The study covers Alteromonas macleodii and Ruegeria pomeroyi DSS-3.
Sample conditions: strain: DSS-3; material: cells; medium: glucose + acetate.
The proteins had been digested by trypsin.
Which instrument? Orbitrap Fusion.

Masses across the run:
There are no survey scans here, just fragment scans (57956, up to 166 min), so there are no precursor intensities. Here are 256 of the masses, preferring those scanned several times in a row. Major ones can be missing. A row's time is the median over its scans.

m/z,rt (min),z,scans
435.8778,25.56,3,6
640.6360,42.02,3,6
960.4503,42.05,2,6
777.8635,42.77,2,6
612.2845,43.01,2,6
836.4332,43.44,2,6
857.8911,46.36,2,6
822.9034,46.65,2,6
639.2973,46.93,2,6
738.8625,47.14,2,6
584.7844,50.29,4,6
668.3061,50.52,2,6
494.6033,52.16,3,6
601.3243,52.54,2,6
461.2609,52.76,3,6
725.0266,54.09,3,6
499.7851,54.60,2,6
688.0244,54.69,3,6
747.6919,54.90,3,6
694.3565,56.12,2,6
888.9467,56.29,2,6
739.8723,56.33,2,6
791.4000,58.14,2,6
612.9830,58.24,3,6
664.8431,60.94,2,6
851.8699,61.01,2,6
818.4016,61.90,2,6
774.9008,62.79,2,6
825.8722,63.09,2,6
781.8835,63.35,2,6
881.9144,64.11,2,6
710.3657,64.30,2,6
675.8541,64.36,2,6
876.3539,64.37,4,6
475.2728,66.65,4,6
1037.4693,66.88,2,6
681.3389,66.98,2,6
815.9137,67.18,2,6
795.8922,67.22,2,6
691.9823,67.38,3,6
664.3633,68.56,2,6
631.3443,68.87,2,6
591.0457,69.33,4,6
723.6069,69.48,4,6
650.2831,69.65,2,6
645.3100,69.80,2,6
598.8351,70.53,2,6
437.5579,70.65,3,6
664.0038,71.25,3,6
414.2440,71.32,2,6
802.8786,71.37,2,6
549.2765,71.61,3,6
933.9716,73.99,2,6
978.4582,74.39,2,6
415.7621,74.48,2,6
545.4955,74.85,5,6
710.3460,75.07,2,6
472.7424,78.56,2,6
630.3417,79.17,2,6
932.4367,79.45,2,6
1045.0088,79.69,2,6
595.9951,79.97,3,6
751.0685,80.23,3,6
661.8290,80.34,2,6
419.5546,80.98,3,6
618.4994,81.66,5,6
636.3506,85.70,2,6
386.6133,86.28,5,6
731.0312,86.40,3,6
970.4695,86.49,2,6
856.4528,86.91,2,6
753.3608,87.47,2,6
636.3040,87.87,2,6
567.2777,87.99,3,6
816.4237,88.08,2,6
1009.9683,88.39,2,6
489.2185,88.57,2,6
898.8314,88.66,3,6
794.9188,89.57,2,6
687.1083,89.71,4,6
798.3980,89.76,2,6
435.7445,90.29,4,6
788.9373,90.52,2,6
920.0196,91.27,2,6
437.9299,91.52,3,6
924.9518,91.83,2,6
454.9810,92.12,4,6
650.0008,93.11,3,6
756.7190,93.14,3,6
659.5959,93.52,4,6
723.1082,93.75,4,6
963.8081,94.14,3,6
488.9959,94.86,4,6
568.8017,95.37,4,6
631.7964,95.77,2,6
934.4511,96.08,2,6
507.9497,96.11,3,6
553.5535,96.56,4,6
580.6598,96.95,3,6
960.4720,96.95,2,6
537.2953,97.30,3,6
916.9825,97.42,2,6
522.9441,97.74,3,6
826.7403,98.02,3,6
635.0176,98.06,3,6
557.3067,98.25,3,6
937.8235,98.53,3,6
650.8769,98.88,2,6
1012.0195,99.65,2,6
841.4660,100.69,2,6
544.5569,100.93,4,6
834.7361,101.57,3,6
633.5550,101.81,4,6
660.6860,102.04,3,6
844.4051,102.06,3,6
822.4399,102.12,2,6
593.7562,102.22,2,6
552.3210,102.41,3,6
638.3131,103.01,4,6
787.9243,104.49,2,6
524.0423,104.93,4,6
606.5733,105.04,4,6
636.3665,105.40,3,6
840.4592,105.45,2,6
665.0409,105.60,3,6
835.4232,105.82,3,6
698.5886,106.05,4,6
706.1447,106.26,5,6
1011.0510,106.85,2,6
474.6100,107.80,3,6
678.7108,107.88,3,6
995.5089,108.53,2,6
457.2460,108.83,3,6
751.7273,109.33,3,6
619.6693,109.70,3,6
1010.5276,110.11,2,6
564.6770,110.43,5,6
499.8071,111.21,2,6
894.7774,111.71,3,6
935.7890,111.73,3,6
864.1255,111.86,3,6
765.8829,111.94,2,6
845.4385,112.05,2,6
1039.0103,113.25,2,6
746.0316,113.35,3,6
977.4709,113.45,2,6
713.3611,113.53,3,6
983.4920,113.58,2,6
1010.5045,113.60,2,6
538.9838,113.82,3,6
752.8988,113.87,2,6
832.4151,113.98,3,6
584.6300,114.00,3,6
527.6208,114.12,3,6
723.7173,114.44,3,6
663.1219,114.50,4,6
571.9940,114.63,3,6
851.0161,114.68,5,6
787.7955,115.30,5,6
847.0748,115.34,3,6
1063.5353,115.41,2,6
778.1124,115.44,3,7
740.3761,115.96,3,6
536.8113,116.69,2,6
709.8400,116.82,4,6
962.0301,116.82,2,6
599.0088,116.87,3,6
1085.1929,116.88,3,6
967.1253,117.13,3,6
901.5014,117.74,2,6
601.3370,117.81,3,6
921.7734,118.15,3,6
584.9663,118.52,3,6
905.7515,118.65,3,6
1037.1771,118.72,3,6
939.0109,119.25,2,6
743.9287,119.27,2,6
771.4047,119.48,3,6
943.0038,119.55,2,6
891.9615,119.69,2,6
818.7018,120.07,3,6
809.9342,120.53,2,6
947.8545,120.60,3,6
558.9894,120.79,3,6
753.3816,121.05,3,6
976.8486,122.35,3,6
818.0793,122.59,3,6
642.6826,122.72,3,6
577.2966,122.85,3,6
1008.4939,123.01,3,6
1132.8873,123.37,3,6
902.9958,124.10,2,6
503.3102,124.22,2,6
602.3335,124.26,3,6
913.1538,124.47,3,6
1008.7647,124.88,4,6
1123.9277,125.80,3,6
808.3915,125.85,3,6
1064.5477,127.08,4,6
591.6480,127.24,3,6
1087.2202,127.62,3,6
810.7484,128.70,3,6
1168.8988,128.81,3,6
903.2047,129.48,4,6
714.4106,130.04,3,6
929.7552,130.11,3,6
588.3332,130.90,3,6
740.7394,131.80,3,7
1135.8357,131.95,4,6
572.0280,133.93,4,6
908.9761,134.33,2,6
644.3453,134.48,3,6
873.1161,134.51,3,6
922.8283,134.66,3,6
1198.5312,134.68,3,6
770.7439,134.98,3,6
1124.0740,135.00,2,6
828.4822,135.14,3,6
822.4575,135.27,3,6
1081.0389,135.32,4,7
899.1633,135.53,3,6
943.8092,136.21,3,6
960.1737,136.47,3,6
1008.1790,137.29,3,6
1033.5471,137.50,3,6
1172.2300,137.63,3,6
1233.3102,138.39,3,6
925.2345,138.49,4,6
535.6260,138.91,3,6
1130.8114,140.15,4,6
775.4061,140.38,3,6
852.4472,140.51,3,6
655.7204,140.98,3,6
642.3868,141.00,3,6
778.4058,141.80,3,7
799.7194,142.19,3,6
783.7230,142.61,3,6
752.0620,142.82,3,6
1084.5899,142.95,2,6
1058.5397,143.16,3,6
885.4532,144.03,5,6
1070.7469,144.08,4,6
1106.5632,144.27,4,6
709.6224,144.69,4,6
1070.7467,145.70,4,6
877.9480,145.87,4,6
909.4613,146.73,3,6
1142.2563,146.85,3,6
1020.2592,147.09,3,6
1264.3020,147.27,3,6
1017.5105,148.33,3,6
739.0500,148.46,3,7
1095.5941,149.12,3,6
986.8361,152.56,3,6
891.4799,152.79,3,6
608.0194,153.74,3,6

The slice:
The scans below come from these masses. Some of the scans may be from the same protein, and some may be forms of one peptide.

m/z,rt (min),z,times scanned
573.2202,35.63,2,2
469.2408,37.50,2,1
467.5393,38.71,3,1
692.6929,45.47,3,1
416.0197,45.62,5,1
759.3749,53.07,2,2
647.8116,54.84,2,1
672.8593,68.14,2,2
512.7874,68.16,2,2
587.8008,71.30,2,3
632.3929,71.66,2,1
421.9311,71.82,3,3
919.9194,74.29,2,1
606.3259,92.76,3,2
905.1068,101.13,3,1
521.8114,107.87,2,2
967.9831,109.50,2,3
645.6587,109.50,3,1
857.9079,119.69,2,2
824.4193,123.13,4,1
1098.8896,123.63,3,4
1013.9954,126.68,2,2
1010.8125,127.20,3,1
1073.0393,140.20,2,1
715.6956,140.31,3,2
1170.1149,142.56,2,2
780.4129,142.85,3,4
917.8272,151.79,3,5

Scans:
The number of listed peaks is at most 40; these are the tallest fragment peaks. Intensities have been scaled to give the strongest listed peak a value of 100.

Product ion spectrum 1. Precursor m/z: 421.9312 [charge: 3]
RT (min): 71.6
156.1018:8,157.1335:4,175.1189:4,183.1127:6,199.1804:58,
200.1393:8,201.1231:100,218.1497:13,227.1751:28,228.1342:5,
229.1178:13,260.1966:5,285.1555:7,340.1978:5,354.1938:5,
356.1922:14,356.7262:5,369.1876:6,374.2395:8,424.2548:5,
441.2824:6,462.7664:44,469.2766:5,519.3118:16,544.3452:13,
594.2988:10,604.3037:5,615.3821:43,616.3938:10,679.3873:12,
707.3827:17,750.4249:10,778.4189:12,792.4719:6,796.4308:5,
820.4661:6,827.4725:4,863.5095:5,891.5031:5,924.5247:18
What each peak is: 218.15 y2+ +AK; 356.73 y7++; 827.47 y8+ +D; 924.52 y9+ +P; 462.77 y9++; 519.31 y10++ +L; 227.18 b2+ +LL; 200.14 y2-H2O+; 201.12 y2-NH3+; 199.18 a2+; 369.19 PDR internal; 594.30 PDRPGA internal
Putative IDs:
  LLLPDRPGALAK (confidence 0.90)
From: Homoserine dehydrogenase (hom, Q5LSN3)

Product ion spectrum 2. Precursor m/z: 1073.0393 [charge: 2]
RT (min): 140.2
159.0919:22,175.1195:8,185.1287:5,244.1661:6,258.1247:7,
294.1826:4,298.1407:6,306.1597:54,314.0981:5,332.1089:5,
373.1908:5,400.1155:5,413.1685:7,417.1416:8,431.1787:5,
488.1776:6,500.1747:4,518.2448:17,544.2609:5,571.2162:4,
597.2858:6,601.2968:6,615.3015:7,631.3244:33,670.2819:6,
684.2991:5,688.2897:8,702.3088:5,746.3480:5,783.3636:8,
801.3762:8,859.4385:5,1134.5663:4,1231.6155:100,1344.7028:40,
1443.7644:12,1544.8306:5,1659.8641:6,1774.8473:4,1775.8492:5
What each peak is: 175.12 y1+ +R; 306.16 y2+ +M; 518.24 y4+ +PD; 631.32 y5+ +L; 746.35 y6+ +D; 859.44 y7+ +L; 1134.57 y9+ +FQ; 1231.62 y10+ +P; 1344.70 y11+ +L; 1443.76 y12+ +V; 1544.83 y13+ +T; 1659.86 y14+ +D; 1774.85 y15+ +D; 185.13 b2+ +IA; 702.31 b6+; 801.38 b7+ +V; 684.30 b6-H2O+; 783.36 b7-H2O+; 258.12 AW internal; 314.10 DDT-H2O internal; 332.11 DDT internal; 373.19 PFQ internal; 417.14 WDD internal; 431.18 DDTV internal; 488.18 AWDD internal; 601.30 PFQLD internal; 159.09 immonium W; 1775.85 y15+ isotope
Putative IDs:
  IAWDDTVLPFQLDLPDMR (confidence 0.99)
From: Chaperonin, 33 kDa (hslO, Q5LWH7)

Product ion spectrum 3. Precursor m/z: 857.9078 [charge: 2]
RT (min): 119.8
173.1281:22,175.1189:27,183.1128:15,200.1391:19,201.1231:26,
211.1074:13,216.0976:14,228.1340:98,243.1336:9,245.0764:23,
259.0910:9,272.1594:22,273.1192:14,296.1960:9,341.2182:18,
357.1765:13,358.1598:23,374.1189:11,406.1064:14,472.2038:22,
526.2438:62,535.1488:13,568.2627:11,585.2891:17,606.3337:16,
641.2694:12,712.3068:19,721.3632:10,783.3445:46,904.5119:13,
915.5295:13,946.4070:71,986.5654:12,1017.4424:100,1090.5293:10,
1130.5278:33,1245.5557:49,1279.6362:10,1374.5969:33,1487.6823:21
What each peak is: 175.12 y1+ +R; 526.24 y4+ +MGY; 641.27 y5+ +D; 712.31 y6+ +A; 783.34 y7+ +A; 946.41 y8+ +Y; 1017.44 y9+ +A; 1130.53 y10+ +I; 1245.56 y11+ +D; 1374.60 y12+ +E; 1487.68 y13+ +L; 228.13 b2+ +IN; 341.22 b3+ +L; 585.29 b5+ +ED; 211.11 b2-NH3+; 568.26 b5-NH3+; 200.14 a2+; 243.13 LE internal; 245.08 ED internal; 357.18 NLE internal; 358.16 LED internal; 472.20 NLED internal
Putative IDs:
  INLEDIAYAADMGYR (confidence 0.99)
From: Homoserine dehydrogenase (hom, Q5LSN3)
Likely co-fragmented peptide: SIALYDKIPYFTTAAGSNAAALAIK [z=3] - 201.12 b2+; 272.16 b3+; 904.51 b8+; 915.53 y10+; 986.57 y11+

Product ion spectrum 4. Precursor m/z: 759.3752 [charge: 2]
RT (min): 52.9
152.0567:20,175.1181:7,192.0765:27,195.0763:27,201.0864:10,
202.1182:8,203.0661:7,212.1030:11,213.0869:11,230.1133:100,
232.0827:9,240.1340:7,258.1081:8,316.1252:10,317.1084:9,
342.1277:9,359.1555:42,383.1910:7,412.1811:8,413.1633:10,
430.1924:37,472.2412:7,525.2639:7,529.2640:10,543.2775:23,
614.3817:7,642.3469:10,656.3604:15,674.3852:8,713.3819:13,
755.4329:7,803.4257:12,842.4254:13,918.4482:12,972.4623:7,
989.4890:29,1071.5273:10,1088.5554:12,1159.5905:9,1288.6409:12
What each peak is: 674.39 y7+; 803.43 y8+ +E; 918.45 y9+ +D; 989.49 y10+ +A; 1088.56 y11+ +V; 1159.59 y12+ +A; 1288.64 y13+ +E; 230.11 b2+ +TQ; 359.16 b3+ +E; 430.19 b4+ +A; 529.26 b5+ +V; 972.46 b9+; 1071.53 b10+ +V; 203.07 y2-NH3+; 316.13 y4-H2O+; 317.11 y4-NH3+; 212.10 b2-H2O+; 213.09 b2-NH3+; 342.13 b3-NH3+; 412.18 b4-H2O+; 413.16 b4-NH3+; 202.12 a2+; 201.09 EA internal; 258.11 QE internal; 472.24 DEKV internal
Putative IDs:
  TQEAVADEKVIGGNS (confidence 0.99)
From: Phosphate ABC transporter, periplasmic phosphate-binding protein (pstS, Q5LS22)

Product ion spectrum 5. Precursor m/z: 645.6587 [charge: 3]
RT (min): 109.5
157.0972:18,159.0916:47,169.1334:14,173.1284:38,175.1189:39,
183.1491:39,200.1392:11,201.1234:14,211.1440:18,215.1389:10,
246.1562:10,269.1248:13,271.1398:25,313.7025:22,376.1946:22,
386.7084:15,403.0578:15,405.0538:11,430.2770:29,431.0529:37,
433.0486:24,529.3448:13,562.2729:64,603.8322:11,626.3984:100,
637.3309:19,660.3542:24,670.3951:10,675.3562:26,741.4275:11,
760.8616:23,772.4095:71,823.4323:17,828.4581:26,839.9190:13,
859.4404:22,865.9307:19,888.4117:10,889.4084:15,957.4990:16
What each peak is: 175.12 y1+ +R; 246.16 y2+ +A; 430.28 y4+ +AL; 529.34 y5+ +V; 626.40 y6+ +P; 313.70 y6++; 741.43 y7+ +D; 828.46 y8+ +S; 957.50 y9+ +E; 157.10 b2+ +GV; 271.14 b3+ +N; 159.09 immonium W
Putative IDs:
  GVNLSSYAWESDPVALAR (confidence 0.99)
From: Homoserine dehydrogenase (hom, Q5LSN3)

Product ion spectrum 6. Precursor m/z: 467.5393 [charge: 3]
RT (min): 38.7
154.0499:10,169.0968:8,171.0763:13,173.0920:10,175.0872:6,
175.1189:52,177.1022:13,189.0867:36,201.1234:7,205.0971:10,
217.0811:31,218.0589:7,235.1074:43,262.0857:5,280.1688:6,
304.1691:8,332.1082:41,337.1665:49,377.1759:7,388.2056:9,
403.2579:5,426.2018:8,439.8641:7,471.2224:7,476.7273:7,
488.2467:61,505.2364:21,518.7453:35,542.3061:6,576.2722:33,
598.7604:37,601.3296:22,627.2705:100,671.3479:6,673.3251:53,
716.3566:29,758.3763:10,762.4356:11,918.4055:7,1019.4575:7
What each peak is: 175.12 y1+ +R; 280.17 y4++ +ERV; 388.21 y6++ +SE; 518.75 y8++ +TC(cam); 598.76 y9++ +C(cam); 627.27 y10++ +G; 205.10 b2+ +FG; 542.31 y4-NH3+; 671.35 y5-NH3+; 758.38 y6-NH3+; 918.41 y7-NH3+; 1019.46 y8-NH3+; 177.10 a2+
Putative IDs:
  FGC(cam)TC(cam)SEERVR (confidence 0.99)
From: Chaperonin, 33 kDa (hslO, Q5LWH7)
Likely co-fragmented peptide: SEDLPTDR [z=2] - 217.08 b2+; 332.11 b3+; 488.25 y4+; 601.33 y5+; 716.36 y6+

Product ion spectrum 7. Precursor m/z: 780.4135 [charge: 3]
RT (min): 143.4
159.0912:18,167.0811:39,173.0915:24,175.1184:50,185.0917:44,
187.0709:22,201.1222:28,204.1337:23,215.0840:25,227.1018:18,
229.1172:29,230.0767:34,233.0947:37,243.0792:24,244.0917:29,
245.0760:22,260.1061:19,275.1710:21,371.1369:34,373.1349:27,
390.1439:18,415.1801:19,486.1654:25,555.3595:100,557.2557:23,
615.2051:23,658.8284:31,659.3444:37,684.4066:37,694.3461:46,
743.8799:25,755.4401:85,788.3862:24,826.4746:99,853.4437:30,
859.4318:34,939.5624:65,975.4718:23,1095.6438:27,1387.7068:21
What each peak is: 175.12 y1+ +R; 555.36 y5+; 684.41 y6+ +E; 755.44 y7+ +A; 826.47 y8+ +A; 939.56 y9+ +L; 1095.64 y11+ +GV; 187.07 b2+ +AD; 415.18 b4+ +LD; 557.26 b6+ +AA
Putative IDs:
  ADLDAALEAMTAAGVLAAEPVALR (confidence 0.90)
From: Homoserine dehydrogenase (hom, Q5LSN3)

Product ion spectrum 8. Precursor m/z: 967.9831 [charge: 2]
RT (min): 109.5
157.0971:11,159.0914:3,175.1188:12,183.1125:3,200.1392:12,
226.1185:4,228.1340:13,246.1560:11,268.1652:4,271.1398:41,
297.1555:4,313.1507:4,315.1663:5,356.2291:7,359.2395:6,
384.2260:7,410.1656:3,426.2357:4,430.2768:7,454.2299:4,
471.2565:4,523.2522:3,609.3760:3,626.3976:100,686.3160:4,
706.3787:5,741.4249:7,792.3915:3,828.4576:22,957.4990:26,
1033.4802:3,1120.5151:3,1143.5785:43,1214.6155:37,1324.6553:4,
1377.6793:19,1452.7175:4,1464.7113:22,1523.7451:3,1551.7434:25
The same neutral mass as scan 5, at another charge and at about the same time. Recurring here: that scan's b3+, y1+, y2+, y4+, y6+, y7+, y8+ and y9+.
What each peak is: 175.12 y1+ +R; 246.16 y2+ +A; 359.24 y3+ +L; 430.28 y4+ +A; 626.40 y6+ +PV; 741.42 y7+ +D; 828.46 y8+ +S; 957.50 y9+ +E; 1143.58 y10+ +W; 1214.62 y11+ +A; 1377.68 y12+ +Y; 1464.71 y13+ +S; 1551.74 y14+ +S; 157.10 b2+ +GV; 271.14 b3+ +N; 384.23 b4+ +L; 471.26 b5+ +S; 792.39 b8+ +SYA; 609.38 y6-NH3+; 454.23 b5-NH3+; 356.23 a4+; 200.14 NL-CO internal; 228.13 NL internal; 268.17 PVA internal; 297.16 NLS-H2O internal; 315.17 NLS internal; 159.09 immonium W
Putative IDs:
  GVNLSSYAWESDPVALAR (confidence 0.99)
From: Homoserine dehydrogenase (hom, Q5LSN3)

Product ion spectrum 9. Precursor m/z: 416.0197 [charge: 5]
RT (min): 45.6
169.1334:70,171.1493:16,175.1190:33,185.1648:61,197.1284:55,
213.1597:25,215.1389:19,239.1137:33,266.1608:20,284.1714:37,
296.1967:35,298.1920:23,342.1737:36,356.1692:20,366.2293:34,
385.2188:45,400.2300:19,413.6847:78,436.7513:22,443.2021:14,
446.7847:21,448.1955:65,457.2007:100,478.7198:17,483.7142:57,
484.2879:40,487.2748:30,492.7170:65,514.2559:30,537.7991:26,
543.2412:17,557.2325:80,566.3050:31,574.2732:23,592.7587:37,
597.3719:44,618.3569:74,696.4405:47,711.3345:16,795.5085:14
What each peak is: 284.17 y2+ +HK; 385.22 y3+ +T; 484.29 y4+ +V; 597.37 y5+ +I; 696.44 y6+ +V; 795.51 y7+ +V; 446.78 y8++ +P; 298.19 y8+++; 574.27 b5+; 711.33 b6+ +H; 356.17 b6++; 413.68 b7++ +D; 457.20 b8++ +S; 492.72 b9++ +A; 592.76 b11++ +EA; 266.16 y2-H2O+; 448.20 b8-H2O++; 483.71 b9-H2O++; 169.13 PV-CO internal; 185.16 VI-CO internal; 197.13 PV internal; 213.16 VI internal; 239.11 TH internal; 296.20 PVV internal
Putative IDs:
  MRQTGHDSAEAPVVIVTHK (confidence 0.99)
From: Homoserine dehydrogenase (hom, Q5LSN3)

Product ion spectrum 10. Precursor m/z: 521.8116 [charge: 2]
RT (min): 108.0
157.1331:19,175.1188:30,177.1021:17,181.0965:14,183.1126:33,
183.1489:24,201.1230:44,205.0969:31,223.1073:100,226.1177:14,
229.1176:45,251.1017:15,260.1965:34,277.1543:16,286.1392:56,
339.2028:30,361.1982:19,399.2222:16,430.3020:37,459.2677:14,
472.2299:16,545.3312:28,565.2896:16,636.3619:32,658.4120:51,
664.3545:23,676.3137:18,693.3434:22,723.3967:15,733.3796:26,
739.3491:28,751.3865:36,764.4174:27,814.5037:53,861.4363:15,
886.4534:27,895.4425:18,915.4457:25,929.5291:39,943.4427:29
What each peak is: 260.20 y2+ +LK; 430.30 y4+ +GI; 545.33 y5+ +D; 658.41 y6+ +L; 814.50 y8+ +GV; 929.53 y9+ +D; 229.12 b2+ +LD; 286.14 b3+ +G; 201.12 a2+; 399.22 LDGI internal
Putative IDs:
  LDGVLDGILK (confidence 0.99)
From: Chaperonin, 33 kDa (hslO, Q5LWH7)

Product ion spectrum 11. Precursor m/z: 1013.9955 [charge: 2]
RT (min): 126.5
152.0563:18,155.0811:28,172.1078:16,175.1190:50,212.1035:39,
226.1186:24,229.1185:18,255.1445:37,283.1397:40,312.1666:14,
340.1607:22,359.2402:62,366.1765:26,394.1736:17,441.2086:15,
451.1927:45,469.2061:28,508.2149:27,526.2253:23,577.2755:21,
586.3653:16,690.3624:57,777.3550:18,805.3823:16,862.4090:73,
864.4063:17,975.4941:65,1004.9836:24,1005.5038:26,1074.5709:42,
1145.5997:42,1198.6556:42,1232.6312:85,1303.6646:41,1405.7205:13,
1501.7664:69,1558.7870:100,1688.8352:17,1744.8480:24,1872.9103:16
What each peak is: 175.12 y1+ +R; 359.24 y3+ +IA; 577.28 y5+ +CD; 690.36 y6+ +I; 805.38 y7+ +D; 862.41 y8+ +G; 975.49 y9+ +L; 1074.57 y10+ +V; 1145.60 y11+ +A; 1232.63 y12+ +S; 1303.66 y13+ +A; 1501.77 y15+ +PT; 1558.79 y16+ +G; 1744.85 y18+ +GE; 1872.91 y20+ +GA; 155.08 b2+ +GP; 212.10 b3+ +G; 283.14 b4+ +A; 340.16 b5+ +G; 469.21 b6+ +E; 526.23 b7+ +G; 864.41 y18-NH3++; 451.19 b6-H2O+; 508.21 b7-H2O+; 777.36 b10-H2O+; 255.14 a4+; 312.17 a5+; 441.21 a6+; 1004.98 prec-H2O++; 226.12 PGA internal; 229.12 DI internal
Putative IDs:
  GPGAGEGPTASAVLGDICDIAR (confidence 0.99)
From: Homoserine dehydrogenase (hom, Q5LSN3)

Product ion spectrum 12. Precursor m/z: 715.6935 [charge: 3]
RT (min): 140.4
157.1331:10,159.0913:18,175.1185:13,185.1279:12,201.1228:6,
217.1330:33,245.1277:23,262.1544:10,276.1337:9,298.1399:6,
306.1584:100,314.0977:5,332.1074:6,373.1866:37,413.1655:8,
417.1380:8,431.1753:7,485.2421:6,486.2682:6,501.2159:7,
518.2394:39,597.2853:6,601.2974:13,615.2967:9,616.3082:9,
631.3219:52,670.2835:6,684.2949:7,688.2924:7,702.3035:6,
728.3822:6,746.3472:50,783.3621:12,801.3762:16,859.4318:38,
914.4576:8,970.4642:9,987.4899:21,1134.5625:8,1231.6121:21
Same neutral mass as scan 2, in a different charge state and at about the same time. The peaks in common include scan 2's y1+, y2+, y4+, y5+, y6+, y7+, y9+ and y10+.
What each peak is: 175.12 y1+ +R; 306.16 y2+ +M; 518.24 y4+ +PD; 631.32 y5+ +L; 746.35 y6+ +D; 859.43 y7+ +L; 987.49 y8+ +Q; 1134.56 y9+ +F; 1231.61 y10+ +P; 616.31 y10++; 185.13 b2+ +IA; 702.30 b6+; 801.38 b7+ +V; 914.46 b8+ +L; 501.22 y4-NH3+; 970.46 y8-NH3+; 485.24 y8-H2O++; 684.29 b6-H2O+; 783.36 b7-H2O+; 157.13 a2+; 201.12 TV internal; 217.13 PF-CO internal; 245.13 PF internal; 276.13 FQ internal; 314.10 DDT-H2O internal; 332.11 DDT internal; 373.19 PFQ internal; 417.14 WDD internal; 431.18 DDTV internal; 486.27 LPFQ internal; 601.30 PFQLD internal; 159.09 immonium W
Putative IDs:
  IAWDDTVLPFQLDLPDMR (confidence 0.99)
From: Chaperonin, 33 kDa (hslO, Q5LWH7)

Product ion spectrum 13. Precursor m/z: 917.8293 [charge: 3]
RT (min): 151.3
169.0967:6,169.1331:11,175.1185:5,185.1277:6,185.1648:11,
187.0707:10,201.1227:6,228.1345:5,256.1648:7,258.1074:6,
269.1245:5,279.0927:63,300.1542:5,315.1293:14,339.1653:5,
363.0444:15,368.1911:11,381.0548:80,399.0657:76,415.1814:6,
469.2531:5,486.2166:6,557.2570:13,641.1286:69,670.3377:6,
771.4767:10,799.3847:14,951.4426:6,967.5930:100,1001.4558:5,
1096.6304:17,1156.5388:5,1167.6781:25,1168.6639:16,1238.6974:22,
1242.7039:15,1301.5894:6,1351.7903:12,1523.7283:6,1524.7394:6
Relative to scan 7, this peptide measures about 412.25 Da heavier. Recurring here: that scan's b2+, b4+ and b6+. Moved by the same mass: scan 7's y5+ to 967.59 (y9+ here), y6+ to 1096.63 (y10+ here), y7+ to 1167.68 (y11+ here), y8+ to 1238.70 (y12+ here), y9+ to 1351.79 (y13+ here).
What each peak is: 771.48 y7+; 967.59 y9+ +PV; 1096.63 y10+ +E; 1167.68 y11+ +A; 1238.70 y12+ +A; 1351.79 y13+ +L; 187.07 b2+ +AD; 300.15 b3+ +L; 415.18 b4+ +D; 486.22 b5+ +A; 557.26 b6+ +A; 670.34 b7+ +L; 799.38 b8+ +E; 1001.46 b10+ +AM; 1301.59 b14+; 228.13 AGV internal; 256.16 AAL internal; 258.11 DAA internal
Putative IDs:
  ADLDAALEAMTAAGVLAAEPVALRIEAV (confidence 0.90)
From: Homoserine dehydrogenase (hom, Q5LSN3)

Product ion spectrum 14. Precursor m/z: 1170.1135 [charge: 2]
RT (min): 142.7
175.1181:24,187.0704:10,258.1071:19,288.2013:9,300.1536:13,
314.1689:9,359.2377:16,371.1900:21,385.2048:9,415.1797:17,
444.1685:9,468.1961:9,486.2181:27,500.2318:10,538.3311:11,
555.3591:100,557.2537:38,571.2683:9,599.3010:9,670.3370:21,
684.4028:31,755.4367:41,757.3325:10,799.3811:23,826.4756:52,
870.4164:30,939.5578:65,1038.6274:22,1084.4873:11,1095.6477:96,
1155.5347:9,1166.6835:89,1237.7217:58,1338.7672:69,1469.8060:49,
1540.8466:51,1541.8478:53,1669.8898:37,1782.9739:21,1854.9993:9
The same neutral mass as scan 7, in a different charge state. Recurring here: that scan's b6+, y1+, y5+, y6+, y7+, y8+, y9+ and y11+.
What each peak is: 175.12 y1+ +R; 288.20 y2+ +L; 359.24 y3+ +A; 555.36 y5+ +PV; 684.40 y6+ +E; 755.44 y7+ +A; 826.48 y8+ +A; 939.56 y9+ +L; 1038.63 y10+ +V; 1095.65 y11+ +G; 1166.68 y12+ +A; 1237.72 y13+ +A; 1338.77 y14+ +T; 1469.81 y15+ +M; 1540.85 y16+ +A; 1669.89 y17+ +E; 1782.97 y18+ +L; 187.07 b2+ +AD; 300.15 b3+ +L; 415.18 b4+ +D; 486.22 b5+ +A; 557.25 b6+ +A; 670.34 b7+ +L; 799.38 b8+ +E; 870.42 b9+ +A; 538.33 y5-NH3+; 1084.49 b11-H2O+; 1155.53 b12-H2O+; 258.11 DAA internal; 314.17 ALE internal; 371.19 LDAA internal; 385.20 AALE internal; 1541.85 y16+ isotope
Putative IDs:
  ADLDAALEAMTAAGVLAAEPVALR (confidence 0.99)
From: Homoserine dehydrogenase (hom, Q5LSN3)

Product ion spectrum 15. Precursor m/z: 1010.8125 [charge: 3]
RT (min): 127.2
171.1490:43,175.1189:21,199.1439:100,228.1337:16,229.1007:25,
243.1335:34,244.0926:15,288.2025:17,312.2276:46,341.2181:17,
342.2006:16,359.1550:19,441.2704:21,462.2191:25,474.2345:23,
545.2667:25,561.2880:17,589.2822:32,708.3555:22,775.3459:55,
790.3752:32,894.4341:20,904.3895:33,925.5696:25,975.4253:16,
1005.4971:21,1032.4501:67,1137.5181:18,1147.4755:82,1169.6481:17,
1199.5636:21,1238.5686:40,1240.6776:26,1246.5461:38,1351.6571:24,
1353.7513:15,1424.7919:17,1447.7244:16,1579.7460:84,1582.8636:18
What each peak is: 175.12 y1+ +R; 589.28 y4+ +NWN; 775.35 y6+ +GE; 904.39 y7+ +E; 975.43 y8+ +A; 1032.45 y9+ +G; 1147.48 y10+ +D; 1246.55 y11+ +V; 474.23 b5+; 545.27 b6+ +A; 1199.56 b14+; 228.13 a3+; 244.09 DGA internal; 342.20 DIL internal; 359.16 TAAD internal
Putative IDs:
  ASPFAAGGPGTGDILTAADLVDGAEGENWNR with an M+1 precursor (confidence 0.90)
From: Chaperonin, 33 kDa (hslO, Q5LWH7)

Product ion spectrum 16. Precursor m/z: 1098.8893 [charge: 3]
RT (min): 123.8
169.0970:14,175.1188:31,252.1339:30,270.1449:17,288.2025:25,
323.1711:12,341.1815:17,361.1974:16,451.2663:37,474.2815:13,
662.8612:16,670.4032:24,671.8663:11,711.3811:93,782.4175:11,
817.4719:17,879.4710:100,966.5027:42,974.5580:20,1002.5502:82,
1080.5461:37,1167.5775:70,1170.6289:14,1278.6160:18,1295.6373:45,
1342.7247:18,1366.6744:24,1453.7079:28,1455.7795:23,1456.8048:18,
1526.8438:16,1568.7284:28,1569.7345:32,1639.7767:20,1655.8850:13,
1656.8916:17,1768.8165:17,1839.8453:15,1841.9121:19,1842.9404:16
What each peak is: 175.12 y1+ +R; 288.20 y2+ +L; 451.27 y3+ +Y; 711.38 y5+ +PY; 782.42 y6+ +A; 879.47 y7+ +P; 966.50 y8+ +S; 1080.55 y9+ +N; 1167.58 y10+ +S; 1295.64 y11+ +Q; 1366.67 y12+ +A; 1453.71 y13+ +S; 1568.73 y14+ +D; 1639.78 y15+ +A; 1768.82 y16+ +E; 1839.85 y17+ +A; 361.20 b3+ +GFR; 474.28 b4+ +L; 670.40 b6+ +PV; 817.47 b7+ +F; 1002.55 b9+ +GQ; 1342.72 b13+; 671.87 b13++; 1526.84 b15+ +LA; 1655.89 b16+ +E; 1278.62 y11-NH3+; 662.86 b13-H2O++; 974.56 a9+; 169.10 PA internal; 252.13 PAT-H2O internal; 270.14 PAT internal; 341.18 PATA internal; 1569.73 y14+ isotope; 1656.89 b16+ isotope
Putative IDs:
  GFRLPVFGQPATALAEADSAQSNSPAPYYLR (confidence 0.99)
From: Homoserine dehydrogenase (hom, Q5LSN3)

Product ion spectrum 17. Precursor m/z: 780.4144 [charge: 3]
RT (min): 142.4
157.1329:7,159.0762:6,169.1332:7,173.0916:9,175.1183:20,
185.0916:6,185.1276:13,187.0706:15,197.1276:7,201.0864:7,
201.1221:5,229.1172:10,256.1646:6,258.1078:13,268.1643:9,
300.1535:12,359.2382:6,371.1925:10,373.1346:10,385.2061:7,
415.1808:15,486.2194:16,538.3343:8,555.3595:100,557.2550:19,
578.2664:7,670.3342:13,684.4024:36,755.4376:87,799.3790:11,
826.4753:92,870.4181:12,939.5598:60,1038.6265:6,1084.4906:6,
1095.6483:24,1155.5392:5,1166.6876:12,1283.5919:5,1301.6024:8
Same precursor as scan 7. Recurring here: scan 7's b6+, y1+, y5+, y6+, y7+, y8+, y9+ and y11+.
What each peak is: 175.12 y1+ +R; 359.24 y3+ +AL; 555.36 y5+ +PV; 684.40 y6+ +E; 755.44 y7+ +A; 826.48 y8+ +A; 939.56 y9+ +L; 1038.63 y10+ +V; 1095.65 y11+ +G; 1166.69 y12+ +A; 187.07 b2+ +AD; 300.15 b3+ +L; 415.18 b4+ +D; 486.22 b5+ +A; 557.26 b6+ +A; 670.33 b7+ +L; 799.38 b8+ +E; 870.42 b9+ +A; 1301.60 b14+; 538.33 y5-NH3+; 1084.49 b11-H2O+; 1155.54 b12-H2O+; 1283.59 b14-H2O+; 159.08 a2+; 157.13 AL-CO internal; 169.13 PV-CO internal; 173.09 TA internal; 185.13 AL internal; 197.13 PV internal; 201.09 EA internal; 201.12 DL-CO internal; 229.12 DL internal; 256.16 AAL internal; 258.11 DAA internal; 268.16 PVA internal; 371.19 LDAA internal; 385.21 AALE internal
Putative IDs:
  ADLDAALEAMTAAGVLAAEPVALR (confidence 0.99)
From: Homoserine dehydrogenase (hom, Q5LSN3)

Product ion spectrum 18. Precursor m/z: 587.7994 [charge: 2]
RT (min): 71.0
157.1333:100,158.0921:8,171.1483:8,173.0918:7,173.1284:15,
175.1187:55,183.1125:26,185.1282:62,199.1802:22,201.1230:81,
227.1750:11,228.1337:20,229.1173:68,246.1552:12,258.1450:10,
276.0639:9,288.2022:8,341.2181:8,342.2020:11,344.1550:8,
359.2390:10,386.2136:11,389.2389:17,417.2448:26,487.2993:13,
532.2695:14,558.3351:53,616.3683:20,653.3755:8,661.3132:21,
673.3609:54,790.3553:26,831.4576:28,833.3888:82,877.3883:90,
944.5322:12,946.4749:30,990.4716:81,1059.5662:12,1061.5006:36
What each peak is: 175.12 y1+ +R; 246.16 y2+ +A; 359.24 y3+ +L; 487.30 y4+ +Q; 558.34 y5+ +A; 673.36 y6+ +D; 833.39 y7+ +C(cam); 946.47 y8+ +I; 1061.50 y9+ +D; 229.12 b2+ +ID; 342.20 b3+ +I; 158.09 y1-NH3+; 201.12 a2+; 276.06 C(cam)D internal
Putative IDs:
  IDIC(cam)DAQLAR (confidence 0.99)
From: Thiamine pyrophosphate-dependent enzyme (SPOA0065, Q5LLG2)
Likely co-fragmented peptide: AILSEEDLER [z=2] - 185.13 b2+; 417.24 y3+; 532.27 y4+; 661.31 y5+; 790.36 y6+; 877.39 y7+; 990.47 y8+

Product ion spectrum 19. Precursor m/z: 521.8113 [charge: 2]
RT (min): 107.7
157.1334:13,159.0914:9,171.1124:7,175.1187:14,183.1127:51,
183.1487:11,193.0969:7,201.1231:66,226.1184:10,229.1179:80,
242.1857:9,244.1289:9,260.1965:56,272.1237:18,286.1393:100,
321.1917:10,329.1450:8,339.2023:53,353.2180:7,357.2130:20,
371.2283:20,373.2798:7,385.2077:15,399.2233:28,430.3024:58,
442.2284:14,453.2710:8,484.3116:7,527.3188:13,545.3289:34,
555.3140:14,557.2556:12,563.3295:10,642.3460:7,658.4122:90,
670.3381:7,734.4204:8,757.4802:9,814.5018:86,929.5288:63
Same precursor as scan 10 and at about the same time. Shared peaks include scan 10's b2+, b3+, y2+, y4+, y5+, y6+, y8+ and y9+.
What each peak is: 260.20 y2+ +LK; 373.28 y3+ +I; 430.30 y4+ +G; 545.33 y5+ +D; 658.41 y6+ +L; 757.48 y7+ +V; 814.50 y8+ +G; 929.53 y9+ +D; 229.12 b2+ +LD; 286.14 b3+ +G; 385.21 b4+ +V; 670.34 b7+ +LDG; 242.19 y2-H2O+; 527.32 y5-H2O+; 201.12 a2+; 357.21 a4+; 642.35 a7+; 171.11 GI internal; 272.12 DGV internal; 399.22 LDGI internal
Putative IDs:
  LDGVLDGILK (confidence 0.99)
From: Chaperonin, 33 kDa (hslO, Q5LWH7)

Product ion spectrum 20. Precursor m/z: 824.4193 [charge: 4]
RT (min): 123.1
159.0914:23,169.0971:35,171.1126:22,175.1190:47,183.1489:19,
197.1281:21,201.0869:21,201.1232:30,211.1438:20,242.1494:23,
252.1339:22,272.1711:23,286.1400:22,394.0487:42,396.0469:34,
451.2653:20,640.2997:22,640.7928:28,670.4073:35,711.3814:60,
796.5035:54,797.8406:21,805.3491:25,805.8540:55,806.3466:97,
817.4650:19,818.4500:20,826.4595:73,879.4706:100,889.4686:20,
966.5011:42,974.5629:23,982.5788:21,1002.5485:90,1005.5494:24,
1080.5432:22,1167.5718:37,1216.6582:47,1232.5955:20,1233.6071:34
The same neutral mass as scan 16, in a different charge state. Shared peaks include scan 16's b9+, y1+, y3+, y5+, y7+, y8+, y9+ and y10+.
What each peak is: 175.12 y1+ +R; 451.27 y3+ +YL; 711.38 y5+ +PY; 879.47 y7+ +PA; 966.50 y8+ +S; 1080.54 y9+ +N; 1167.57 y10+ +S; 670.41 b6+; 817.47 b7+ +F; 1002.55 b9+ +GQ
Putative IDs:
  GFRLPVFGQPATALAEADSAQSNSPAPYYLR (confidence 0.90)
From: Homoserine dehydrogenase (hom, Q5LSN3)

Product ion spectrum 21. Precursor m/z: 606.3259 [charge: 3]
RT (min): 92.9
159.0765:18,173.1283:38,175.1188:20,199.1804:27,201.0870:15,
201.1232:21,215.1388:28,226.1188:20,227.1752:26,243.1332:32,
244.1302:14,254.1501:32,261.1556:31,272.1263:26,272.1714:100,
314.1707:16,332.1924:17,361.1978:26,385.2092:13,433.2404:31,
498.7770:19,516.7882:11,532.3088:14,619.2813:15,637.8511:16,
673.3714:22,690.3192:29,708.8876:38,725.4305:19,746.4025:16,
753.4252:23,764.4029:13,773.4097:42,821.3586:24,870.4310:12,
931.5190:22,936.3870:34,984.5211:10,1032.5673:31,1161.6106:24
What each peak is: 261.16 y2+ +NK; 332.19 y3+ +A; 433.24 y4+ +T; 532.31 y5+ +V; 746.40 y7+ +DV; 931.52 y9+ +GK; 1032.57 y10+ +T; 516.79 y10++; 1161.61 y11+ +E; 637.85 y12++ +L; 673.37 y13++ +A; 708.89 y14++ +A; 773.41 y15++ +E; 159.08 b2+ +AS; 244.13 y2-NH3+; 764.40 y15-H2O++; 254.15 b3-H2O+; 272.13 EAA internal; 314.17 IEA internal; 385.21 IEAA internal
Putative IDs:
  ASIEAALETGKDVVTANK (confidence 0.99)
From: Homoserine dehydrogenase (hom, Q5LSN3)
Likely co-fragmented peptide: APIRDSLKDMAEEWR [z=3] - 175.12 y1+; 361.20 y2+; 619.28 y4+; 690.32 y5+; 753.43 b7+; 821.36 y6+; 936.39 y7+

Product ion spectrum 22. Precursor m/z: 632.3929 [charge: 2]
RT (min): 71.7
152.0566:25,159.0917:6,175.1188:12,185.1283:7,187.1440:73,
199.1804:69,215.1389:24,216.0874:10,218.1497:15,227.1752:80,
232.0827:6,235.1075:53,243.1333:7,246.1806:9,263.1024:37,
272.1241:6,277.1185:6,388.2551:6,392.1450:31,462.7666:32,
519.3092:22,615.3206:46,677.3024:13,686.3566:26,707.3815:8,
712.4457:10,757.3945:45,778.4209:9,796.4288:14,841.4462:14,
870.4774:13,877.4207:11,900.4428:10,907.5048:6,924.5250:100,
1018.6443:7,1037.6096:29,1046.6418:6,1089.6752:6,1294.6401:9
The same neutral mass as scan 1, at another charge and at about the same time. The peaks in common include scan 1's b2+, y2+, y9+, y9++ and y10++.
What each peak is: 218.15 y2+ +AK; 712.45 y7+; 924.53 y9+ +PD; 462.77 y9++; 1037.61 y10+ +L; 519.31 y10++; 227.18 b2+ +LL; 1046.64 b10+; 907.50 y9-NH3+; 199.18 a2+; 1018.64 a10+; 185.13 AL internal
Putative IDs:
  LLLPDRPGALAK (confidence 0.90)
From: Homoserine dehydrogenase (hom, Q5LSN3)
Likely co-fragmented peptide: DFEIAAPTGANR [z=2] - 175.12 y1+; 263.10 b2+; 392.15 b3+; 615.32 y6+; 686.36 y7+; 757.39 y8+; 870.48 y9+

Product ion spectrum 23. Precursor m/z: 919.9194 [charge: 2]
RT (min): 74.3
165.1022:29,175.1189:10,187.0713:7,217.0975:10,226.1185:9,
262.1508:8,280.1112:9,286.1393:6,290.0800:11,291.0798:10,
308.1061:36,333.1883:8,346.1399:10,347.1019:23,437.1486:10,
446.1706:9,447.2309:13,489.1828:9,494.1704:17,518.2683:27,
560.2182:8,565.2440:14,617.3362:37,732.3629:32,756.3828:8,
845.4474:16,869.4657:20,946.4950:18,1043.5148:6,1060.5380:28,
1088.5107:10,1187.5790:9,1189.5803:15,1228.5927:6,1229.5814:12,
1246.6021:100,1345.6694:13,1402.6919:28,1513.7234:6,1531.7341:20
What each peak is: 175.12 y1+ +R; 262.15 y2+ +S; 333.19 y3+ +A; 447.23 y4+ +N; 518.27 y5+ +A; 617.34 y6+ +V; 732.36 y7+ +D; 845.45 y8+ +I; 946.50 y9+ +T; 1060.54 y10+ +N; 1189.58 y11+ +E; 1246.60 y12+ +G; 1345.67 y13+ +V; 1402.69 y14+ +G; 1531.73 y15+ +E; 308.11 b2+ +FC(cam); 437.15 b3+ +E; 494.17 b4+ +G; 1043.51 y10-NH3+; 1228.59 y12-H2O+; 1229.58 y12-NH3+; 1513.72 y15-H2O+; 280.11 a2+; 187.07 EG internal; 286.14 EGV internal; 290.08 C(cam)E internal; 347.10 C(cam)EG internal; 446.17 C(cam)EGV internal
Putative IDs:
  FC(cam)EGVGENTIDVANASR (confidence 0.99)
From: Phosphate ABC transporter, periplasmic phosphate-binding protein (pstS, Q5LS22)

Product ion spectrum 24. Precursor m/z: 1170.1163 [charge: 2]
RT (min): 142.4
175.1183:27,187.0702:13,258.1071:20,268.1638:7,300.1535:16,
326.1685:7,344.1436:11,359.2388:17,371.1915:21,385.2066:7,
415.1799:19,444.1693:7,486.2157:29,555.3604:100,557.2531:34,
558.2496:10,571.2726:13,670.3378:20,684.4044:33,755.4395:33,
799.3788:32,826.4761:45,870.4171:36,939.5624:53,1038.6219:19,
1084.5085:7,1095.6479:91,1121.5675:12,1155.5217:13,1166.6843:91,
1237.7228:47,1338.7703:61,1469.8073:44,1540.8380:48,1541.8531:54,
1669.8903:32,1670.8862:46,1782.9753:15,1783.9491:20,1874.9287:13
The same neutral mass as scan 7, in a different charge state. The peaks in common include that scan's b6+, y1+, y5+, y6+, y7+, y8+, y9+ and y11+.
What each peak is: 175.12 y1+ +R; 359.24 y3+ +AL; 555.36 y5+ +PV; 684.40 y6+ +E; 755.44 y7+ +A; 826.48 y8+ +A; 939.56 y9+ +L; 1038.62 y10+ +V; 1095.65 y11+ +G; 1166.68 y12+ +A; 1237.72 y13+ +A; 1338.77 y14+ +T; 1469.81 y15+ +M; 1540.84 y16+ +A; 1669.89 y17+ +E; 1782.98 y18+ +L; 187.07 b2+ +AD; 300.15 b3+ +L; 415.18 b4+ +D; 486.22 b5+ +A; 557.25 b6+ +A; 670.34 b7+ +L; 799.38 b8+ +E; 870.42 b9+ +A; 1155.52 b12-H2O+; 258.11 DAA internal; 268.16 PVA internal; 326.17 EPV internal; 344.14 DLD internal; 371.19 LDAA internal; 385.21 AALE internal; 1541.85 y16+ isotope; 1670.89 y17+ isotope
Putative IDs:
  ADLDAALEAMTAAGVLAAEPVALR (confidence 0.99)
From: Homoserine dehydrogenase (hom, Q5LSN3)

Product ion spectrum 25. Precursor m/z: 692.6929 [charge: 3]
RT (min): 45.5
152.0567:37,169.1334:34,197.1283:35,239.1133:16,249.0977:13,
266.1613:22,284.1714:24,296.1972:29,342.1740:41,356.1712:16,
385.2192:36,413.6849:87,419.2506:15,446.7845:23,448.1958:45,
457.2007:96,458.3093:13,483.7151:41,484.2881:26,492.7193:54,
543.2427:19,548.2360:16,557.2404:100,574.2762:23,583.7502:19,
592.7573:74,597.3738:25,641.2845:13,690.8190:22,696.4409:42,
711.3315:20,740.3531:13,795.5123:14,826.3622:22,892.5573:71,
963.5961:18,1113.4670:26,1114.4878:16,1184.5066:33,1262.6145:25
Same neutral mass as scan 9, at another charge and at about the same time. The peaks in common include scan 9's b11++, y2+, y3+, y4+, y5+, y6+, y7+ and y8++.
What each peak is: 284.17 y2+ +HK; 385.22 y3+ +T; 484.29 y4+ +V; 597.37 y5+ +I; 696.44 y6+ +V; 795.51 y7+ +V; 892.56 y8+ +P; 446.78 y8++; 963.60 y9+ +A; 574.28 b5+; 711.33 b6+ +H; 356.17 b6++; 826.36 b7+ +D; 413.68 b7++; 457.20 b8++ +S; 492.72 b9++ +A; 1113.47 b10+ +E; 557.24 b10++; 1184.51 b11+ +A; 592.76 b11++; 641.28 b12++ +P; 690.82 b13++ +V; 740.35 b14++ +V; 266.16 y2-H2O+; 448.20 b8-H2O++; 483.72 b9-H2O++; 548.24 b10-H2O++; 583.75 b11-H2O++; 169.13 PV-CO internal; 197.13 PV internal; 239.11 TH internal; 296.20 PVV internal
Putative IDs:
  MRQTGHDSAEAPVVIVTHK (confidence 0.99)
From: Homoserine dehydrogenase (hom, Q5LSN3)

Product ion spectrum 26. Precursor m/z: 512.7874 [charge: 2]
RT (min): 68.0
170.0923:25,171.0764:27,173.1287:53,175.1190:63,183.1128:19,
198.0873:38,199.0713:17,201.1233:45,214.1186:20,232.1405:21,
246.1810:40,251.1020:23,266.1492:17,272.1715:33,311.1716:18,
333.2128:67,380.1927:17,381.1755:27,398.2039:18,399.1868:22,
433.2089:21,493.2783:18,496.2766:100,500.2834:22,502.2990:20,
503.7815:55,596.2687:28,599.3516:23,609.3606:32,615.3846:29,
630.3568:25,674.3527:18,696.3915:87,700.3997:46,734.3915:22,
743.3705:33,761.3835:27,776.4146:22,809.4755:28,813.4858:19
What each peak is: 246.18 y2+ +VK; 333.21 y3+ +S; 496.28 y4+ +Y; 609.36 y5+ +I; 696.39 y6+ +S; 809.48 y7+ +L; 198.09 b2-H2O+; 199.07 b2-NH3+; 311.17 b3-H2O+; 398.20 b4-H2O+; 399.19 b4-NH3+; 674.35 b6-H2O+; 761.38 b7-H2O+; 503.78 prec-H2O++; 173.13 SL-CO internal; 183.11 SL-H2O internal; 201.12 SL internal; 251.10 YS internal
Putative IDs:
  QSLSIYSVK (confidence 0.99)
From: Chaperonin, 33 kDa (hslO, Q5LWH7)

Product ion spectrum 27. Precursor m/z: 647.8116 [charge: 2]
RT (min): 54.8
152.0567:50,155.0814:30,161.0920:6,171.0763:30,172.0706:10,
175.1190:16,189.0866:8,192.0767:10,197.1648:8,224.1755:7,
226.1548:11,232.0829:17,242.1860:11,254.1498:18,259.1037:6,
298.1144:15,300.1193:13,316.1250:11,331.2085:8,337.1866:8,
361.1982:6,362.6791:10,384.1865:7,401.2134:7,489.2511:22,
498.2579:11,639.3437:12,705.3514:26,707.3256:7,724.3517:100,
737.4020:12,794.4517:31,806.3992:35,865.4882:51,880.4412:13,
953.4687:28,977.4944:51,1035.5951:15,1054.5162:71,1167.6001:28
What each peak is: 175.12 y1+ +R; 361.20 y2+ +W; 498.26 y3+ +H; 724.35 y5+ +PE; 362.68 y5++; 880.44 y7+ +GV; 977.49 y8+ +P; 489.25 y8++; 189.09 b2+ +ST; 707.33 y5-NH3+; 806.40 y6-NH3+; 171.08 b2-H2O+; 300.12 b3-H2O+; 161.09 a2+; 254.15 PGV internal
Putative IDs:
  STEPGVPEHWR (confidence 0.99)
From: Chaperonin, 33 kDa (hslO, Q5LWH7)
Likely co-fragmented peptide: NGSGIAGSFTVRK [z=2] - 172.07 b2+; 259.10 b3+; 316.13 b4+; 794.45 y7+; 865.49 y8+; 1035.60 y10+

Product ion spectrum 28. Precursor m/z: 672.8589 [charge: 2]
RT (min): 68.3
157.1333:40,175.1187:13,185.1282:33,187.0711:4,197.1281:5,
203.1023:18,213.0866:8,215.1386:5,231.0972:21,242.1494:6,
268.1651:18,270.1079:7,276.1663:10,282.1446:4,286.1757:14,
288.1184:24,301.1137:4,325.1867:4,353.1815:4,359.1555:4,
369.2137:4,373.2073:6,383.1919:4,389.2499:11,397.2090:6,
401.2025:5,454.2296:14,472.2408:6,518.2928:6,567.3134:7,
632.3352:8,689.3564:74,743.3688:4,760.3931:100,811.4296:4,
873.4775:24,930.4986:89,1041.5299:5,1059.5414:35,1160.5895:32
What each peak is: 175.12 y1+ +R; 276.17 y2+ +T; 389.25 y3+ +I; 518.29 y4+ +E; 632.34 y5+ +N; 689.36 y6+ +G; 760.39 y7+ +A; 873.48 y8+ +L; 930.50 y9+ +G; 1059.54 y10+ +E; 1160.59 y11+ +T; 185.13 b2+ +AL; 286.18 b3+ +T; 472.24 b5+ +EG; 743.37 y7-NH3+; 1041.53 y10-H2O+; 268.17 b3-H2O+; 397.21 b4-H2O+; 454.23 b5-H2O+; 567.31 b6-H2O+; 157.13 a2+; 187.07 EG internal; 197.13 LT-H2O internal; 203.10 TE-CO internal; 213.09 TE-H2O internal; 215.14 LT internal; 231.10 TE internal; 242.15 GLA internal; 270.11 TEG-H2O internal; 288.12 TEG internal; 301.11 GNE internal; 401.20 LTEG internal
Putative IDs:
  ALTEGLAGNEITR (confidence 0.99)
From: Homoserine dehydrogenase (hom, Q5LSN3)

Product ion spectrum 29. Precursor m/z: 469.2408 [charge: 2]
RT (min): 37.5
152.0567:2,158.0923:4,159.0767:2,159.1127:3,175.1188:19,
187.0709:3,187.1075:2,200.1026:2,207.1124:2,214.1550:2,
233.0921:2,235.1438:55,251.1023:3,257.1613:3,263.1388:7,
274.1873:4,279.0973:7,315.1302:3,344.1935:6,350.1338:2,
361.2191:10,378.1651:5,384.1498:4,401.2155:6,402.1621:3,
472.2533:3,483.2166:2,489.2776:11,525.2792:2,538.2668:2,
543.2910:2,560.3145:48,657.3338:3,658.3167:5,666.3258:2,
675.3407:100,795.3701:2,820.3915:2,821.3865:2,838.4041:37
What each peak is: 175.12 y1+ +R; 274.19 y2+ +V; 361.22 y3+ +S; 489.28 y4+ +Q; 560.31 y5+ +A; 675.34 y6+ +D; 838.40 y7+ +Y; 263.14 b2+ +VY; 378.17 b3+ +D; 158.09 y1-NH3+; 257.16 y2-NH3+; 344.19 y3-NH3+; 472.25 y4-NH3+; 543.29 y5-NH3+; 657.33 y6-H2O+; 658.32 y6-NH3+; 820.39 y7-H2O+; 235.14 a2+; 159.08 DA-CO internal; 159.11 SV-CO internal; 187.07 DA internal; 187.11 SV internal; 200.10 AQ internal; 251.10 YD-CO internal; 279.10 YD internal; 315.13 DAQ internal; 350.13 YDA internal; 402.16 DAQS internal
Putative IDs:
  VYDAQSVR (confidence 0.99)
From: Chaperonin, 33 kDa (hslO, Q5LWH7)

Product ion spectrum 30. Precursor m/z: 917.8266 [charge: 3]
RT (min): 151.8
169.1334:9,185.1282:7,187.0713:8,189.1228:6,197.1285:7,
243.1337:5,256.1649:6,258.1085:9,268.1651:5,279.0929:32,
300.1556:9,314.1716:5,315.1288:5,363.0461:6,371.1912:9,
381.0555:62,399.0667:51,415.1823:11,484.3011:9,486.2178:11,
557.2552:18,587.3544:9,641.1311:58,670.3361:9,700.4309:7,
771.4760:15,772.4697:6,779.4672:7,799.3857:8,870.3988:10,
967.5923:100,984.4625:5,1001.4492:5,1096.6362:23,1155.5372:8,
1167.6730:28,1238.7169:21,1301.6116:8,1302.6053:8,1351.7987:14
The same precursor as scan 13. Shared peaks include scan 13's b10+, b14+, y7+, y9+, y10+, y11+, y12+ and y13+.
What each peak is: 189.12 y2+ +AV; 587.35 y5+ +RIE; 700.43 y6+ +L; 771.48 y7+ +A; 967.59 y9+ +PV; 484.30 y9++; 1096.64 y10+ +E; 1167.67 y11+ +A; 1238.72 y12+ +A; 1351.80 y13+ +L; 187.07 b2+ +AD; 300.16 b3+ +L; 415.18 b4+ +D; 486.22 b5+ +A; 557.26 b6+ +A; 670.34 b7+ +L; 799.39 b8+ +E; 1001.45 b10+ +AM; 1301.61 b14+; 1155.54 b12-H2O+; 169.13 PV-CO internal; 185.13 AL internal; 197.13 PV internal; 243.13 LE internal; 256.16 AAL internal; 258.11 DAA internal; 268.17 PVA internal; 314.17 ALE internal; 371.19 LDAA internal; 1302.61 b14+ isotope
Putative IDs:
  ADLDAALEAMTAAGVLAAEPVALRIEAV (confidence 0.99)
From: Homoserine dehydrogenase (hom, Q5LSN3)

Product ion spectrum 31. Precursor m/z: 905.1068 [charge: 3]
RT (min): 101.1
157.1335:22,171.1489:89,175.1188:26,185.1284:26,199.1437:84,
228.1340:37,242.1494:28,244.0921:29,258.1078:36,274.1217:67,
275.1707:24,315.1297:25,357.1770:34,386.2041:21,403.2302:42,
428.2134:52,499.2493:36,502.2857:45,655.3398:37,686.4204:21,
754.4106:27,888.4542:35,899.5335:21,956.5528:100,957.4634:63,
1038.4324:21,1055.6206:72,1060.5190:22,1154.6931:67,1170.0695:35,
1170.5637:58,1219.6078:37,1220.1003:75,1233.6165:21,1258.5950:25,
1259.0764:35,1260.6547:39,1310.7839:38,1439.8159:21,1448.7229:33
What each peak is: none made
Putative IDs: not identified

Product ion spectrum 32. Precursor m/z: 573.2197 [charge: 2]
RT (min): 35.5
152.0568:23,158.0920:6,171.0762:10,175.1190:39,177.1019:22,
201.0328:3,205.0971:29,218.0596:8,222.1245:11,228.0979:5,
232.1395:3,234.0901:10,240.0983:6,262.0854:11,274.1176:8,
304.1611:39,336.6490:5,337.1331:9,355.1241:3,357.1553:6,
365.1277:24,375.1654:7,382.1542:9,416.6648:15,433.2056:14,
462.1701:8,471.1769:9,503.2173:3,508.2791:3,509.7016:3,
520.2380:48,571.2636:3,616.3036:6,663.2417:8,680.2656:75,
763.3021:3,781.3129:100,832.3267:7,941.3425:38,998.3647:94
Compared with scan 6, this peptide measures about 255.17 Da lighter. Recurring here: that scan's b2+ and y1+. Moved by the same mass, divided by the ion's charge: that scan's y9++ to 471.18 (y7++ here).
What each peak is: 175.12 y1+ +R; 304.16 y2+ +E; 433.21 y3+ +E; 520.24 y4+ +S; 680.27 y5+ +C(cam); 781.31 y6+ +T; 941.34 y7+ +C(cam); 471.18 y7++; 998.36 y8+ +G; 205.10 b2+ +FG; 365.13 b3+ +C(cam); 158.09 y1-NH3+; 663.24 y5-NH3+; 763.30 y6-H2O+; 382.15 y6-H2O++; 462.17 y7-H2O++; 177.10 a2+; 337.13 a3+; 218.06 GC(cam) internal; 234.09 C(cam)T-CO internal; 262.09 C(cam)T internal
Putative IDs:
  FGC(cam)TC(cam)SEER (confidence 0.99)
From: Chaperonin, 33 kDa (hslO, Q5LWH7)

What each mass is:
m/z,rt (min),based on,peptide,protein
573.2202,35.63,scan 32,FGC(cam)TC(cam)SEER,hslO
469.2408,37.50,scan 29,VYDAQSVR,hslO
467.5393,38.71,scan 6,FGC(cam)TC(cam)SEERVR,hslO
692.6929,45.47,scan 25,MRQTGHDSAEAPVVIVTHK,hom
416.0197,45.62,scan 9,MRQTGHDSAEAPVVIVTHK,hom
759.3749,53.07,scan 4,TQEAVADEKVIGGNS,pstS
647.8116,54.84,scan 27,STEPGVPEHWR,hslO
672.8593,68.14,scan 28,ALTEGLAGNEITR,hom
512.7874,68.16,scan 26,QSLSIYSVK,hslO
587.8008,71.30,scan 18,IDIC(cam)DAQLAR,Thiamine pyrophosphate-dependent enzyme (Q5LLG2)
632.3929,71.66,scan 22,LLLPDRPGALAK,hom
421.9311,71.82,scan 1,LLLPDRPGALAK,hom
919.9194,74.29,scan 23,FC(cam)EGVGENTIDVANASR,pstS
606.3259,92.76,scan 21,ASIEAALETGKDVVTANK,hom
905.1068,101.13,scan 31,no label,-
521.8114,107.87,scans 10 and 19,LDGVLDGILK,hslO
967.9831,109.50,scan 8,GVNLSSYAWESDPVALAR,hom
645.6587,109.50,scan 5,GVNLSSYAWESDPVALAR,hom
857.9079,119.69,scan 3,INLEDIAYAADMGYR,hom
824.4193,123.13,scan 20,GFRLPVFGQPATALAEADSAQSNSPAPYYLR,hom
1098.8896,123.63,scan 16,GFRLPVFGQPATALAEADSAQSNSPAPYYLR,hom
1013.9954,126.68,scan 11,GPGAGEGPTASAVLGDICDIAR,hom
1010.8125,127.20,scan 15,ASPFAAGGPGTGDILTAADLVDGAEGENWNR with an M+1 precursor,hslO
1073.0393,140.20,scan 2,IAWDDTVLPFQLDLPDMR,hslO
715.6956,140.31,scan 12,IAWDDTVLPFQLDLPDMR,hslO
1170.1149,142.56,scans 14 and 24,ADLDAALEAMTAAGVLAAEPVALR,hom
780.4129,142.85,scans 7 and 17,ADLDAALEAMTAAGVLAAEPVALR,hom
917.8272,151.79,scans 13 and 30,ADLDAALEAMTAAGVLAAEPVALRIEAV,hom

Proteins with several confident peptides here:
- Scans 1, 3, 5, 7, 8, 9, 11, 13, 14, 16, 17, 20, 21, 22, 24, 25, 28 and 30: 10 peptides of Homoserine dehydrogenase (hom, Q5LSN3). These scans cover residues 53-70, 90-107, 143-155, 233-247, 300-364, 379-397 and 401-428 of its 428 residues.
- Scans 2, 6, 10, 12, 15, 19, 26, 27, 29 and 32: 8 peptides of Chaperonin, 33 kDa (hslO, Q5LWH7). These scans cover residues 7-24, 30-39, 174-184, 196-226 and 261-288 of its 326 residues.
- Scans 4 and 23: 2 peptides of Phosphate ABC transporter, periplasmic phosphate-binding protein (pstS, Q5LS22). These scans cover residues 69-85 and 332-346 of its 346 residues.